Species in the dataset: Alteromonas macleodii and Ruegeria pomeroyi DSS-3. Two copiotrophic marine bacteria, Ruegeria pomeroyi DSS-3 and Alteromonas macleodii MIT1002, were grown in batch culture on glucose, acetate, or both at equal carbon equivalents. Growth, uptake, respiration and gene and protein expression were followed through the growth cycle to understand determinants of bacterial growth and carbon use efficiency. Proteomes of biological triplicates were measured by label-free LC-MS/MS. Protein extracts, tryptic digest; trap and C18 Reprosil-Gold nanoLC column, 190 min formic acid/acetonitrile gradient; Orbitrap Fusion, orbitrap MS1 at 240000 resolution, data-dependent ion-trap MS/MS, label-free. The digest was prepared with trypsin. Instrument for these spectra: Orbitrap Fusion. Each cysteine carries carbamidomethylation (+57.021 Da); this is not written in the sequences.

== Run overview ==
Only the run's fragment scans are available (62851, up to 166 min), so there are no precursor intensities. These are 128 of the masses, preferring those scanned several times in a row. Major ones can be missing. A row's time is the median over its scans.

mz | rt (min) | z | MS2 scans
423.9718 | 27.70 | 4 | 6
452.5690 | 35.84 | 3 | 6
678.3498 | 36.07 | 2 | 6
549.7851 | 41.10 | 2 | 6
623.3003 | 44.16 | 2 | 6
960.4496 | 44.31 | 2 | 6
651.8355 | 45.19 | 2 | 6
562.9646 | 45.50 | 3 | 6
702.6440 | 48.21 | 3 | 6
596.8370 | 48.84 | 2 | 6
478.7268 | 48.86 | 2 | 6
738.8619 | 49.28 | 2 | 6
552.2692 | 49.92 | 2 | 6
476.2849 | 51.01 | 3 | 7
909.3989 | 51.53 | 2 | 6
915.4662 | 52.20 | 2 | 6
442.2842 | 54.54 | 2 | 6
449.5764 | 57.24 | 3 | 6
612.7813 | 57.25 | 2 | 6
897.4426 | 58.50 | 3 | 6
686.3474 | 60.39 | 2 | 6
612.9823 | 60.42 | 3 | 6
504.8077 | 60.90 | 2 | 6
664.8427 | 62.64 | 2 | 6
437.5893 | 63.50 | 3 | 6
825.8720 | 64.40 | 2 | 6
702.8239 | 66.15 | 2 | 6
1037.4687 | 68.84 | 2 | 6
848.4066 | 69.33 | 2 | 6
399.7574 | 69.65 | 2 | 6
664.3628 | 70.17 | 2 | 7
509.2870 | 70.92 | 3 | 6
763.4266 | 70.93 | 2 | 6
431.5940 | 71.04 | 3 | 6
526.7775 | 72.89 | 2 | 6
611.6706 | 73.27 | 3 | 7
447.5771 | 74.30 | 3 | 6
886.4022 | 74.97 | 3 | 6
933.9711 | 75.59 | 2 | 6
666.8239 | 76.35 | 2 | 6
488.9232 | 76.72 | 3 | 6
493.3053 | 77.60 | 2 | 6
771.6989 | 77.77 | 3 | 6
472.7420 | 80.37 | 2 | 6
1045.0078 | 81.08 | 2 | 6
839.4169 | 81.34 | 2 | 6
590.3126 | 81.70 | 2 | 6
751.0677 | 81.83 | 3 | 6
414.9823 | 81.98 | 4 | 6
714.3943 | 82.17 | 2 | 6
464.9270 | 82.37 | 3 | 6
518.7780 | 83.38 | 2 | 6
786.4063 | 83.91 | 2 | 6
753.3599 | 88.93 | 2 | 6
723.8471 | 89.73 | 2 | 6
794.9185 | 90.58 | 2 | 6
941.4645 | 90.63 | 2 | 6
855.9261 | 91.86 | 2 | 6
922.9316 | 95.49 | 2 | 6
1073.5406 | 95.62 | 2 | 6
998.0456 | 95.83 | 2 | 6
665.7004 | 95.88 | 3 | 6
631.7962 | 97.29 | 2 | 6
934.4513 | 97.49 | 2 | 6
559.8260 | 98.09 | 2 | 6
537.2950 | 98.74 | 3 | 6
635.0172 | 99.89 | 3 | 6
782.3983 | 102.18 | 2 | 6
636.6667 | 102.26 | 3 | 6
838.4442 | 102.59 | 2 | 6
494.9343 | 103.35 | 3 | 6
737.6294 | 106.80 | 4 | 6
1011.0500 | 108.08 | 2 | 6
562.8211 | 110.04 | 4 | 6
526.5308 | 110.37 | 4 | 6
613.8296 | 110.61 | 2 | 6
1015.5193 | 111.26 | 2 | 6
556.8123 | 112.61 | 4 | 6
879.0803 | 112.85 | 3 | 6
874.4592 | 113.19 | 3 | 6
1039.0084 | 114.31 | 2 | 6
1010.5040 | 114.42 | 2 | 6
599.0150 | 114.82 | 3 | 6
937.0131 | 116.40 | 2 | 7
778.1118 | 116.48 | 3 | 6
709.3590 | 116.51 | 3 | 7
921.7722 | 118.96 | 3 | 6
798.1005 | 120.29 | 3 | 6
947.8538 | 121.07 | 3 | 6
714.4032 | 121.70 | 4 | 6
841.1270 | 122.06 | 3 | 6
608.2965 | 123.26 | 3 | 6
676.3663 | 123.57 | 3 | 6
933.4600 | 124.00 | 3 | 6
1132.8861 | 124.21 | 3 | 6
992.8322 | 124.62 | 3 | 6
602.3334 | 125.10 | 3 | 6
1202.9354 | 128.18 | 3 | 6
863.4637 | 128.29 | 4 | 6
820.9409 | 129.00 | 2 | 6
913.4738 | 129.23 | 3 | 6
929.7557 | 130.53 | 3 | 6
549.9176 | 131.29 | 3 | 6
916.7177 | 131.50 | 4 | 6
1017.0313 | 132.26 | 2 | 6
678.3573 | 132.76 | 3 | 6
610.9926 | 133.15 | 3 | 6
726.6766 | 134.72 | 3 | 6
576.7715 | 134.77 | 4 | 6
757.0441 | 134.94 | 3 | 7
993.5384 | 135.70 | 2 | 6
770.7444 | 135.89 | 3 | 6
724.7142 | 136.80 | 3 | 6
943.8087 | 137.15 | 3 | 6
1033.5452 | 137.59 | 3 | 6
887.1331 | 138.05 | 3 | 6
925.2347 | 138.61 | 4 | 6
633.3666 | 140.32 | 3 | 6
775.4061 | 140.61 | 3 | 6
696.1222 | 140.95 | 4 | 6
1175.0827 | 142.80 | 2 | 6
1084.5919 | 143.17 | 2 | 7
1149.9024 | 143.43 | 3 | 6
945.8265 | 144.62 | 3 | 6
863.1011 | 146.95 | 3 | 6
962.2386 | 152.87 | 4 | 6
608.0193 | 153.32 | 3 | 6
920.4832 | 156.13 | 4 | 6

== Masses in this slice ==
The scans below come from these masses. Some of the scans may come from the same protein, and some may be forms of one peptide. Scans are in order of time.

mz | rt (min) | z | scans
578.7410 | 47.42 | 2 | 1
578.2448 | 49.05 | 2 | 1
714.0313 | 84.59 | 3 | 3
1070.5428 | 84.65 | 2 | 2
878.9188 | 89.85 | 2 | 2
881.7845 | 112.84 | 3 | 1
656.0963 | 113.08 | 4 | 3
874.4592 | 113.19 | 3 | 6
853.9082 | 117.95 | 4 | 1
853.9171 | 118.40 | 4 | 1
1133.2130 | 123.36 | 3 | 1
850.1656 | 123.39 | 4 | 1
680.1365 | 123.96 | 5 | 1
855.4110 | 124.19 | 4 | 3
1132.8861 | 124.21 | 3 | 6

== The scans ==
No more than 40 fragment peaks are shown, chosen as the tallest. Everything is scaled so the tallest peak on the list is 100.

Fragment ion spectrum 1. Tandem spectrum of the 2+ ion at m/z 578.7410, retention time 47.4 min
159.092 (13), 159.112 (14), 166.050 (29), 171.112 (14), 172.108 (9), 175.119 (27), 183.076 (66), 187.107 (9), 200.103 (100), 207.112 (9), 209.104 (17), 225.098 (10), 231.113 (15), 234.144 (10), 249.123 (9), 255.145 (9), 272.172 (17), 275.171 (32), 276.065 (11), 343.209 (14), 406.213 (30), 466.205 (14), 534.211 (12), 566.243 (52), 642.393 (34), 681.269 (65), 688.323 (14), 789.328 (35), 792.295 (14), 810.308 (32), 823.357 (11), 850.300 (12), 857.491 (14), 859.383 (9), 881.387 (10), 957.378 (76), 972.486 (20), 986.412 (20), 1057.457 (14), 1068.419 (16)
Candidates:
  AQFEN[Deamidated]CMGAK, near certain
Protein: Peptide/opine/nickel uptake family ABC transporter, periplasmic substrate-binding protein (SPO2814, Q5LPN4)
Fragment matches:
  172.108 a2+
  183.076 b2-NH3+
  200.103 b2+
  275.171 y3+
  276.065 internal N[Deamidated]C
  406.213 y4+
  566.243 y5+
  681.269 y6+
  792.295 y7-H2O+
  810.308 y7+
  957.378 y8+
  1068.419 y9-NH3+

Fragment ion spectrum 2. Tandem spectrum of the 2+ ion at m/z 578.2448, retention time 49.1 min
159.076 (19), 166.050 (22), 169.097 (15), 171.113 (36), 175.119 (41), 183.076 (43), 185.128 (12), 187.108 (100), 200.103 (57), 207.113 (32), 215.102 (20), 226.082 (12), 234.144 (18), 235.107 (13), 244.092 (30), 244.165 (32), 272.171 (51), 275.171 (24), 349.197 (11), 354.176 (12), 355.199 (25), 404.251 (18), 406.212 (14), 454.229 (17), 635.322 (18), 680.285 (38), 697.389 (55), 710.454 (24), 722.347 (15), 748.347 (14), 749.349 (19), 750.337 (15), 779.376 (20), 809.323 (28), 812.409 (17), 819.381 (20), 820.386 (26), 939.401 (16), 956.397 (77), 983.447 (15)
Against scan 1, the neutral mass is about 0.99 Da lighter. The peaks in common include scan 1's b2+, y3+ and y4+. Shifted by that mass: that scan's y6+ to 680.285, y7+ to 809.323, y8+ to 956.397.
Candidates:
  AQFENCMGAK, very likely
Protein: Peptide/opine/nickel uptake family ABC transporter, periplasmic substrate-binding protein (SPO2814, Q5LPN4)
Fragment matches:
  183.076 b2-NH3+
  200.103 b2+
  275.171 y3+
  406.212 y4+
  680.285 y6+
  809.323 y7+
  956.397 y8+

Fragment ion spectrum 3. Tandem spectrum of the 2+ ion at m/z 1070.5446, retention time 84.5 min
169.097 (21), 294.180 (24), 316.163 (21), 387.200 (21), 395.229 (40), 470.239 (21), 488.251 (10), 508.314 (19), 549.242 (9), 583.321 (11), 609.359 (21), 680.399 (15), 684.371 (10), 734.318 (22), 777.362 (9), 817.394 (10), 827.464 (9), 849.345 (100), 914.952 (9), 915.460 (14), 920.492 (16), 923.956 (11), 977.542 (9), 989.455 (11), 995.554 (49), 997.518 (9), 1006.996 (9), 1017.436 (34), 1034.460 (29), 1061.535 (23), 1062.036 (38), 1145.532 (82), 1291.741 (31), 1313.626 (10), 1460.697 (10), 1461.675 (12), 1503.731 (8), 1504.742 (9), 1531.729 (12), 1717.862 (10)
Candidates:
  ANDNYRDPAKPAFATLTFK, near certain
Protein: Peptide/opine/nickel uptake family ABC transporter, periplasmic substrate-binding protein (SPO2814, Q5LPN4)
Fragment matches:
  169.097 internal PA
  294.180 y2+
  316.163 internal PAF
  387.200 internal PAFA
  395.229 y3+
  488.251 internal PAFAT
  508.314 y4+
  549.242 internal DNYR
  609.359 y5+
  680.399 y6+
  734.318 b6+
  827.464 y7+
  849.345 b7+
  914.952 b17-H2O++
  915.460 b17-H2O++ M+1
  920.492 y16++
  923.956 b17++
  977.542 y9-H2O+
  995.554 y9+
  1017.436 b9+
  1061.535 p-H2O++
  1062.036 p-NH3++
  1145.532 b10+
  1291.741 y12+
  1313.626 b12+
  1460.697 b13+
  1503.731 a14+
  1504.742 a14+ M+1
  1531.729 b14+

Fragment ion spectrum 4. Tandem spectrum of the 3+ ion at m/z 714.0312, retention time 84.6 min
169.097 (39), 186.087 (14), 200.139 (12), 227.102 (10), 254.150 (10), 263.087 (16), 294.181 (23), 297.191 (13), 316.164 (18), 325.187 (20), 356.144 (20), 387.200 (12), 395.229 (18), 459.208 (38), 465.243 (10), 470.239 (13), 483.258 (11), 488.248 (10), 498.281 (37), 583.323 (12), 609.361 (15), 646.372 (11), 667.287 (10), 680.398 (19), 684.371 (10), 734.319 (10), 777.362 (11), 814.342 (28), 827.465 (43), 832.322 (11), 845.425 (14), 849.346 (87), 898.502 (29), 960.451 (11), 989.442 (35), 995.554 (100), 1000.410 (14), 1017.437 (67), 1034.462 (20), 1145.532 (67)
Same neutral mass as scan 3, at another charge and at about the same time. The peaks in common include that scan's b9+, b10+, y2+, y3+, y5+, y6+, y7+ and y9+.
Candidates:
  ANDNYRDPAKPAFATLTFK, near certain
Protein: Peptide/opine/nickel uptake family ABC transporter, periplasmic substrate-binding protein (SPO2814, Q5LPN4)
Fragment matches:
  169.097 internal PA
  186.087 b2+
  200.139 internal AK
  294.181 y2+
  297.191 internal PAK
  316.164 internal PAF
  387.200 internal PAFA
  395.229 y3+
  488.248 internal PAFAT
  498.281 y9++
  609.361 y5+
  646.372 y12++
  680.398 y6+
  734.319 b6+
  827.465 y7+
  832.322 b7-NH3+
  849.346 b7+
  898.502 y8+
  989.442 a9+
  995.554 y9+
  1000.410 b9-NH3+
  1017.437 b9+
  1145.532 b10+

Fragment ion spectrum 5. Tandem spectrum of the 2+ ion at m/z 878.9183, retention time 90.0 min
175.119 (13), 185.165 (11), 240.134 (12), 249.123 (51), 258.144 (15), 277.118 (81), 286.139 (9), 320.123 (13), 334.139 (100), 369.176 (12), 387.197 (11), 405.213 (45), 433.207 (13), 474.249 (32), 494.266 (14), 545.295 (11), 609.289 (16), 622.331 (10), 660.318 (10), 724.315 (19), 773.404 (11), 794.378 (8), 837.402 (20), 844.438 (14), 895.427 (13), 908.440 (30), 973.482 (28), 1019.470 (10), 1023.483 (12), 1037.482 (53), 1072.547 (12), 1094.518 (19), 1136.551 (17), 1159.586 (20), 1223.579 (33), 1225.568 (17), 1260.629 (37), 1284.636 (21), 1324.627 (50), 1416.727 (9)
Candidates:
  FEGVTSVEALDDM[Oxidation]TVK, near certain
Protein: Peptide/opine/nickel uptake family ABC transporter, periplasmic substrate-binding protein (SPO2814, Q5LPN4)
Fragment matches:
  240.134 internal GVT-H2O
  249.123 a2+
  258.144 internal GVT
  277.118 b2+
  286.139 internal EGV
  334.139 b3+
  405.213 a4+
  433.207 b4+
  494.266 y4+
  545.295 y5-CH4SO+
  609.289 y5+
  660.318 y6-CH4SO+
  724.315 y6+
  773.404 y7-CH4SO+
  837.402 y7+
  844.438 y8-CH4SO+
  908.440 y8+
  973.482 y9-CH4SO+
  1019.470 y9-H2O+
  1037.482 y9+
  1072.547 y10-CH4SO+
  1136.551 y10+
  1159.586 y11-CH4SO+
  1223.579 y11+
  1260.629 y12-CH4SO+
  1324.627 y12+
  1416.727 y14-CH4SO+

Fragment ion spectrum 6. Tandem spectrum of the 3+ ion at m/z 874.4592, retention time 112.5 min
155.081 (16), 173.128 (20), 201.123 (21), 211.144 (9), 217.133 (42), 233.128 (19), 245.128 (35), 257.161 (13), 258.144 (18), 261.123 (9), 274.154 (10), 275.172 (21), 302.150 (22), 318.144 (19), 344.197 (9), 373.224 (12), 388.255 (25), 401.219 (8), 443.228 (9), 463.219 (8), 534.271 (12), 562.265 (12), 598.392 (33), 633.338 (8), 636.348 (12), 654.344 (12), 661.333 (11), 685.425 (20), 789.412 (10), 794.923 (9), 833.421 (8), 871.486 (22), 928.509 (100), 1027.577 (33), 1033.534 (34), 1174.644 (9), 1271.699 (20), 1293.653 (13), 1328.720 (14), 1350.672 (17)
Candidates:
  VTFDKPTPFPYGPFVGGESPIIQK, near certain
Protein: Peptide/opine/nickel uptake family ABC transporter, periplasmic substrate-binding protein (SPO2814, Q5LPN4)
Fragment matches:
  155.081 internal GP
  173.128 a2+
  201.123 b2+
  211.144 internal PI
  217.133 internal PF-CO
  233.128 internal PY-CO
  245.128 internal PF
  257.161 y2-H2O+
  258.144 y2-NH3+
  261.123 internal PY
  275.172 y2+
  302.150 internal GPF
  318.144 internal PYG
  344.197 internal PFV
  388.255 y3+
  401.219 internal GPFV
  443.228 internal PTPF
  463.219 b4+
  562.265 internal PFPYG
  598.392 y5+
  636.348 y12++
  661.333 internal PYGPFV
  685.425 y6+
  789.412 b7+
  794.923 y15++
  871.486 y8+
  928.509 y9+
  1027.577 y10+
  1033.534 b9+
  1174.644 y11+
  1271.699 y12+
  1293.653 b11+
  1328.720 y13+
  1350.672 b12+

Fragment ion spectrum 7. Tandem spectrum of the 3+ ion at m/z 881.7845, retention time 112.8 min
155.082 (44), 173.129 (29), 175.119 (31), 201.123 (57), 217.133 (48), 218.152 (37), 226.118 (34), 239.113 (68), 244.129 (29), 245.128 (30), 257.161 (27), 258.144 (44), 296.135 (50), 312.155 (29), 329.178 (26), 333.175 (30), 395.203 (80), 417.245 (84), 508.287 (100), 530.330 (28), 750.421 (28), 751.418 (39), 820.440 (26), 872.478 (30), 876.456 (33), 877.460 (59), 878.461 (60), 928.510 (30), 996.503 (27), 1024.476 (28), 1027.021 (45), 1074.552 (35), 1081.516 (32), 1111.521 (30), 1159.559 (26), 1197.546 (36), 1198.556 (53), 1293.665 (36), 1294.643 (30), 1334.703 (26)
Candidates:
  VTFDKPTPFPYGPFVGGESPIIQK with a sodium ion in place of a proton (+21.982 Da); the site is not settled, toss-up
Protein: Peptide/opine/nickel uptake family ABC transporter, periplasmic substrate-binding protein (SPO2814, Q5LPN4), if the peptide is right
Fragment matches:
  173.129 a2+
  201.123 b2+
  257.161 y2-H2O+
  258.144 y2-NH3+
  876.456 y8-NH3+
  1027.021 y19++
  1293.665 b11+

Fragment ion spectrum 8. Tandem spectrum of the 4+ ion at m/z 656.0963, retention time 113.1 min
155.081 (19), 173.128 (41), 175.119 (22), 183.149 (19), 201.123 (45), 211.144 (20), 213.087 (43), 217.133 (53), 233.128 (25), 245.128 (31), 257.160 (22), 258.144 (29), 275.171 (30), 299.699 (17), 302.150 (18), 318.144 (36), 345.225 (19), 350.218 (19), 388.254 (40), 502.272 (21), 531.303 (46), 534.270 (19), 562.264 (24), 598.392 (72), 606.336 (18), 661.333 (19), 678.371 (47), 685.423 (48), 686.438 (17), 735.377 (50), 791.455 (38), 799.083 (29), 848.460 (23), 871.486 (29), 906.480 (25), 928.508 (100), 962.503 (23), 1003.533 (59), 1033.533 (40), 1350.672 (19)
Same neutral mass as scan 6, at another charge. Shared peaks include scan 6's b9+, b12+, y2+, y3+, y5+, y6+, y8+ and y9+.
Candidates:
  VTFDKPTPFPYGPFVGGESPIIQK, very likely
Protein: Peptide/opine/nickel uptake family ABC transporter, periplasmic substrate-binding protein (SPO2814, Q5LPN4)
Fragment matches:
  173.128 a2+
  201.123 b2+
  257.160 y2-H2O+
  258.144 y2-NH3+
  275.171 y2+
  299.699 y5++
  302.150 internal GPF
  318.144 internal PYG
  388.254 y3+
  562.264 internal PFPYG
  598.392 y5+
  661.333 internal PYGPFV
  685.423 y6+
  871.486 y8+
  928.508 y9+
  1033.533 b9+
  1350.672 b12+

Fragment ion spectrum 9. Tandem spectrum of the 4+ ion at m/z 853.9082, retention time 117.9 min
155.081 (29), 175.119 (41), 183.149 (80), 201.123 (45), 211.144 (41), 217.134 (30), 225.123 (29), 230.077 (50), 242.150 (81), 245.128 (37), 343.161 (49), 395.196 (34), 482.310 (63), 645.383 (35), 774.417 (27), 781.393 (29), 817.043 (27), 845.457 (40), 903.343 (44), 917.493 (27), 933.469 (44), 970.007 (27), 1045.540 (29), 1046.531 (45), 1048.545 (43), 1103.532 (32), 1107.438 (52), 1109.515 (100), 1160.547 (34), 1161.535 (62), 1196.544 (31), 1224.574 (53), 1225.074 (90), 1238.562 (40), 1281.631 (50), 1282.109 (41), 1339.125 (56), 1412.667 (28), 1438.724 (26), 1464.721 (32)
Candidates:
  APECTTENFGPIGTGPFVVTEFKPNDVITM[Oxidation]K, toss-up
Protein: Peptide/opine/nickel uptake family ABC transporter, periplasmic substrate-binding protein (SPO2814, Q5LPN4), if the peptide is right
Fragment matches:
  395.196 y3+
  903.343 b8+
  933.469 y8+
  1048.545 y19++
  1107.438 b10+
  1438.724 y12+

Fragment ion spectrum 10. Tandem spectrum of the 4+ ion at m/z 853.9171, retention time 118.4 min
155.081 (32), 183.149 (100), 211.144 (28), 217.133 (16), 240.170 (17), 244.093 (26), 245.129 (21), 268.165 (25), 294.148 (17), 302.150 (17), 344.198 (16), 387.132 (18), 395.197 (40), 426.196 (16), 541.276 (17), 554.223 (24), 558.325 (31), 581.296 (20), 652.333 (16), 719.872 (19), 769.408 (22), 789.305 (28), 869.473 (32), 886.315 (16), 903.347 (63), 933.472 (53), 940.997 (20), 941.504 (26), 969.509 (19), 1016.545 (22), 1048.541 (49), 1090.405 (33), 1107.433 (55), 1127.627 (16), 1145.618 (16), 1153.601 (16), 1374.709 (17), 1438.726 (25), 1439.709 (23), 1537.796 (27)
Candidates:
  APECTTENFGPIGTGPFVVTEFKPNDVITM[Oxidation]K, very likely
Protein: Peptide/opine/nickel uptake family ABC transporter, periplasmic substrate-binding protein (SPO2814, Q5LPN4)
Fragment matches:
  155.081 internal GP
  183.149 internal PI-CO
  211.144 internal PI
  217.133 internal PF-CO
  244.093 internal EN
  245.129 internal PF
  268.165 internal GPI
  294.148 y2+
  302.150 internal FGP
  344.198 internal PFV
  387.132 internal PEC
  395.197 y3+
  426.196 internal PNDV
  719.872 y12++
  769.408 y13++
  789.305 b7+
  869.473 y8-CH4SO+
  886.315 b8-NH3+
  903.347 b8+
  933.472 y8+
  940.997 y16++
  941.504 y16++ M+1
  969.509 y17++
  1016.545 y19-CH4SO++
  1048.541 y19++
  1090.405 b10-NH3+
  1107.433 b10+
  1153.601 y21++
  1438.726 y12+
  1537.796 y13+

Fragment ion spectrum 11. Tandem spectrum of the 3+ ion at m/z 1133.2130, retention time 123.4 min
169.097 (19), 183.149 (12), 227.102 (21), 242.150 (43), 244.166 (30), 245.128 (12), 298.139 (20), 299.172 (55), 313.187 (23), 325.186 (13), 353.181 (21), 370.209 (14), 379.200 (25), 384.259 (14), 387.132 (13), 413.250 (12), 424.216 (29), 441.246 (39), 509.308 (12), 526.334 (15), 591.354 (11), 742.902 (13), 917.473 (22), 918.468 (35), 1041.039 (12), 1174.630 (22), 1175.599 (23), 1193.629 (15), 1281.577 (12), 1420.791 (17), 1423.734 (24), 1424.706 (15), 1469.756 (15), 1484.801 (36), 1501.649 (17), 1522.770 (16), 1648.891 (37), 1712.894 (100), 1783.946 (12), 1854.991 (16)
Compared with scan 10, this peptide measures about 15.02 Da lighter. Moved by the same mass, divided by the ion's charge: scan 10's y8+ to 918.468, y12+ to 1423.734, y13+ to 1522.770, y19++ to 1041.039.
Candidates:
  APECTTENFGPIGTGPFVVTEFKPN[Deamidated]DVITMK, very likely
Protein: Peptide/opine/nickel uptake family ABC transporter, periplasmic substrate-binding protein (SPO2814, Q5LPN4)
Fragment matches:
  169.097 b2+
  298.139 b3+
  325.186 internal GPIG
  379.200 y3+
  387.132 internal PEC
  591.354 y5+
  918.468 y8+
  1041.039 y19++
  1174.630 y22++
  1175.599 y10-H2O+
  1193.629 y10+
  1423.734 y12+
  1522.770 y13+

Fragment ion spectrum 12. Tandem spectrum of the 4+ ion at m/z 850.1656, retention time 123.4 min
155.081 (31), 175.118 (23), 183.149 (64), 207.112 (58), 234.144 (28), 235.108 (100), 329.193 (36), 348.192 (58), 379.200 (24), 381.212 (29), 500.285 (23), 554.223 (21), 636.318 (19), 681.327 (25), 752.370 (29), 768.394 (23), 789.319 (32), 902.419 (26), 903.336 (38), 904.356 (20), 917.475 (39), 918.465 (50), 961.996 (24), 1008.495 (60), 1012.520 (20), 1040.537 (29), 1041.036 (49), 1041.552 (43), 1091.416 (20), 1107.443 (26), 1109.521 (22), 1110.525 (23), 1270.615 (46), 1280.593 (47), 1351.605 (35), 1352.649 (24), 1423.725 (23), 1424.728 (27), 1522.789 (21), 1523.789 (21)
The same neutral mass as scan 11, in a different charge state and at about the same time. Shared peaks include that scan's y3+, y8+, y12+, y13+ and y19++.
Candidates:
  APECTTENFGPIGTGPFVVTEFKPN[Deamidated]DVITMK, likely
Protein: Peptide/opine/nickel uptake family ABC transporter, periplasmic substrate-binding protein (SPO2814, Q5LPN4), if the peptide is right
Fragment matches:
  379.200 y3+
  789.319 b7+
  903.336 b8+
  918.465 y8+
  961.996 y17++
  1012.520 y18++
  1041.036 y19++
  1107.443 b10+
  1109.521 y30+++
  1280.593 b24-NH3++
  1423.725 y12+
  1424.728 y12+ M+1
  1522.789 y13+
  1523.789 y13+ M+1

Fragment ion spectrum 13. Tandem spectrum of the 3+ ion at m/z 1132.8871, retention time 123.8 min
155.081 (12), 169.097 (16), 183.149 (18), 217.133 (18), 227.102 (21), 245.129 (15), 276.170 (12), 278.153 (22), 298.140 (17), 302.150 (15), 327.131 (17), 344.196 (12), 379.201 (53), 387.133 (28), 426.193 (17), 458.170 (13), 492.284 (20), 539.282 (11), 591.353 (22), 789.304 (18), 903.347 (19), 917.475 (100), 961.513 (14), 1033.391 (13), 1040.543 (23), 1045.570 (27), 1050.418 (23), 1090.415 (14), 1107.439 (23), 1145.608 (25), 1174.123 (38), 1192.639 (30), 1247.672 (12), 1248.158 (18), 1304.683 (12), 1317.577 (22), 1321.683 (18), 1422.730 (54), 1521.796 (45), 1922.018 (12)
Against scan 11, this peptide measures about 0.98 Da lighter. Recurring here: scan 11's b2+, b3+, y3+ and y5+. Shifted by that mass, divided by the ion's charge: that scan's y8+ to 917.475, y10+ to 1192.639, y12+ to 1422.730, y13+ to 1521.796, y19++ to 1040.543.
Candidates:
  APECTTENFGPIGTGPFVVTEFKPNDVITMK, near certain
Protein: Peptide/opine/nickel uptake family ABC transporter, periplasmic substrate-binding protein (SPO2814, Q5LPN4)
Fragment matches:
  155.081 internal GP
  169.097 b2+
  217.133 internal PF-CO
  227.102 internal PE
  245.129 internal PF
  276.170 internal FK
  278.153 y2+
  298.140 b3+
  302.150 internal FGP
  327.131 internal PND
  344.196 internal PFV
  379.201 y3+
  387.133 internal PEC
  458.170 b4+
  492.284 y4+
  539.282 internal PNDVI
  591.353 y5+
  789.304 b7+
  903.347 b8+
  917.475 y8+
  961.513 y17++
  1033.391 b9-NH3+
  1040.543 y19++
  1045.570 y9+
  1050.418 b9+
  1090.415 b10-NH3+
  1107.439 b10+
  1145.608 y21++
  1174.123 y22++
  1192.639 y10+
  1304.683 y24++
  1317.577 b12+
  1321.683 y11+
  1422.730 y12+
  1521.796 y13+
  1922.018 y17+

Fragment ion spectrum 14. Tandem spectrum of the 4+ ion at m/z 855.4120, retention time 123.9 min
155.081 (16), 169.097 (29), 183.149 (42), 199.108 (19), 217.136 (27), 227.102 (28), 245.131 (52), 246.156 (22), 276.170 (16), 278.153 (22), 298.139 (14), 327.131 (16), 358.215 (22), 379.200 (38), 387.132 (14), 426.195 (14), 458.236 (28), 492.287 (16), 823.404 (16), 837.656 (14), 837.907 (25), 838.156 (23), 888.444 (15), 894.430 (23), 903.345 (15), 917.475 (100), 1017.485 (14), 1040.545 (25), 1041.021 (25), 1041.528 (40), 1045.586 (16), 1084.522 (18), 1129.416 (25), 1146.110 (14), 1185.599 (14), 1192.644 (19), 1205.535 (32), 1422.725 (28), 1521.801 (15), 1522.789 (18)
Candidates:
  APECTTENFGPIGTGPFVVTEFKPNDVITMK + a sodium ion in place of a proton (+21.982 Da) (site open), toss-up
Protein: Peptide/opine/nickel uptake family ABC transporter, periplasmic substrate-binding protein (SPO2814, Q5LPN4), if the peptide is right
Fragment matches:
  169.097 b2+
  278.153 y2+
  298.139 b3+
  327.131 internal PND
  379.200 y3+
  387.132 internal PEC
  426.195 internal PNDV
  492.287 y4+
  837.656 y30++++
  837.907 y30++++ M+1
  838.156 y30++++ M+2
  917.475 y8+
  1040.545 y19++
  1045.586 y9+
  1129.416 b10+
  1192.644 y10+
  1422.725 y12+
  1521.801 y13+

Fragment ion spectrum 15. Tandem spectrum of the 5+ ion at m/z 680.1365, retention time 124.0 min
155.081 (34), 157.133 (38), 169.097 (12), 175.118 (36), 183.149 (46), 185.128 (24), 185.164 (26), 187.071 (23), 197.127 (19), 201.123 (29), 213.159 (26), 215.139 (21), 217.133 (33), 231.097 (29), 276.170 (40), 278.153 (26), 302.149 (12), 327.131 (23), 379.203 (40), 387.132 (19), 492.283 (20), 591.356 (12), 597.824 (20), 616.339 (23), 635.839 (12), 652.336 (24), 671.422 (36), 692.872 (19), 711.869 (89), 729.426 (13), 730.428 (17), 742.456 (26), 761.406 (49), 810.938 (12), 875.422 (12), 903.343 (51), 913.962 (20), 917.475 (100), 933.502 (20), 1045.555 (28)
Same neutral mass as scan 13, in a different charge state and at about the same time. Shared peaks include that scan's b2+, b8+, y2+, y3+, y4+, y5+, y8+ and y9+.
Candidates:
  APECTTENFGPIGTGPFVVTEFKPNDVITMK, very likely
Protein: Peptide/opine/nickel uptake family ABC transporter, periplasmic substrate-binding protein (SPO2814, Q5LPN4)
Fragment matches:
  169.097 b2+
  278.153 y2+
  302.149 internal FGP
  327.131 internal PND
  379.203 y3+
  387.132 internal PEC
  492.283 y4+
  591.356 y5+
  652.336 y11-H2O++
  711.869 y12++
  761.406 y13++
  810.938 y14++
  903.343 b8+
  917.475 y8+
  1045.555 y9+

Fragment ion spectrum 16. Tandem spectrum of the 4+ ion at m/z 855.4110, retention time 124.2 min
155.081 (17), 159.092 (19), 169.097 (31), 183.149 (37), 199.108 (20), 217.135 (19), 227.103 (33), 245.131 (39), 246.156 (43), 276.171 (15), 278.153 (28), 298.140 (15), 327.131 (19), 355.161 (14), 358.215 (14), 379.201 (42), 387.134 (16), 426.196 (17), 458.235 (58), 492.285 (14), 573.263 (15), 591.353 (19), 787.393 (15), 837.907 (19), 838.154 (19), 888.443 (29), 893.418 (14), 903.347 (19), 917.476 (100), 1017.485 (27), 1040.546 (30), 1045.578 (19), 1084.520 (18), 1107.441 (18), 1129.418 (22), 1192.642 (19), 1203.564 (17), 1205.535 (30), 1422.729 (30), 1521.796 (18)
Candidates:
  APECTTENFGPIGTGPFVVTEFKPNDVITMK with a sodium ion in place of a proton (+21.982 Da) (unlocalised), toss-up
Protein: Peptide/opine/nickel uptake family ABC transporter, periplasmic substrate-binding protein (SPO2814, Q5LPN4), if the peptide is right
Fragment matches:
  169.097 b2+
  278.153 y2+
  298.140 b3+
  327.131 internal PND
  379.201 y3+
  387.134 internal PEC
  426.196 internal PNDV
  492.285 y4+
  591.353 y5+
  917.476 y8+
  1040.546 y19++
  1045.578 y9+
  1129.418 b10+
  1192.642 y10+
  1422.729 y12+
  1521.796 y13+

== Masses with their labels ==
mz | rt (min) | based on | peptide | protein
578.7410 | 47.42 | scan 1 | AQFEN[Deamidated]CMGAK | Peptide/opine/nickel uptake family ABC transporter, periplasmic substrate-binding protein (Q5LPN4)
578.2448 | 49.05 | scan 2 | AQFENCMGAK | Peptide/opine/nickel uptake family ABC transporter, periplasmic substrate-binding protein (Q5LPN4)
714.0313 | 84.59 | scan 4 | ANDNYRDPAKPAFATLTFK | Peptide/opine/nickel uptake family ABC transporter, periplasmic substrate-binding protein (Q5LPN4)
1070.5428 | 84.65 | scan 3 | ANDNYRDPAKPAFATLTFK | Peptide/opine/nickel uptake family ABC transporter, periplasmic substrate-binding protein (Q5LPN4)
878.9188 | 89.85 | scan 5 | FEGVTSVEALDDM[Oxidation]TVK | Peptide/opine/nickel uptake family ABC transporter, periplasmic substrate-binding protein (Q5LPN4)
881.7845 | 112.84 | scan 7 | VTFDKPTPFPYGPFVGGESPIIQK plus a sodium ion in place of a proton (+21.982 Da), site not determined (only a guess) | Peptide/opine/nickel uptake family ABC transporter, periplasmic substrate-binding protein (Q5LPN4), if the peptide is right
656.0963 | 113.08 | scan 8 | VTFDKPTPFPYGPFVGGESPIIQK | Peptide/opine/nickel uptake family ABC transporter, periplasmic substrate-binding protein (Q5LPN4)
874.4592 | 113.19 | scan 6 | VTFDKPTPFPYGPFVGGESPIIQK | Peptide/opine/nickel uptake family ABC transporter, periplasmic substrate-binding protein (Q5LPN4)
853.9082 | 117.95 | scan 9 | APECTTENFGPIGTGPFVVTEFKPNDVITM[Oxidation]K (uncertain) | Peptide/opine/nickel uptake family ABC transporter, periplasmic substrate-binding protein (Q5LPN4), if the peptide is right
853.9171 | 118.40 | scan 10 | APECTTENFGPIGTGPFVVTEFKPNDVITM[Oxidation]K | Peptide/opine/nickel uptake family ABC transporter, periplasmic substrate-binding protein (Q5LPN4)
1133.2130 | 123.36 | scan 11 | APECTTENFGPIGTGPFVVTEFKPN[Deamidated]DVITMK | Peptide/opine/nickel uptake family ABC transporter, periplasmic substrate-binding protein (Q5LPN4)
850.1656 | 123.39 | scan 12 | APECTTENFGPIGTGPFVVTEFKPN[Deamidated]DVITMK (uncertain) | Peptide/opine/nickel uptake family ABC transporter, periplasmic substrate-binding protein (Q5LPN4), if the peptide is right
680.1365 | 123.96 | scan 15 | APECTTENFGPIGTGPFVVTEFKPNDVITMK | Peptide/opine/nickel uptake family ABC transporter, periplasmic substrate-binding protein (Q5LPN4)
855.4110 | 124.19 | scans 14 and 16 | APECTTENFGPIGTGPFVVTEFKPNDVITMK, carrying a sodium ion in place of a proton (+21.982 Da) at an undetermined site (only a guess) | Peptide/opine/nickel uptake family ABC transporter, periplasmic substrate-binding protein (Q5LPN4), if the peptide is right
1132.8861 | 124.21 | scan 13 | APECTTENFGPIGTGPFVVTEFKPNDVITMK | Peptide/opine/nickel uptake family ABC transporter, periplasmic substrate-binding protein (Q5LPN4)

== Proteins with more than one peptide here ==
- Scans 1, 2, 3, 4, 5, 6, 8, 10, 11, 13 and 15: 5 peptides of Peptide/opine/nickel uptake family ABC transporter, periplasmic substrate-binding protein (SPO2814, Q5LPN4). These scans cover residues 142-241 of its 573 residues. Scans 7, 9, 12, 14 and 16 may belong here too.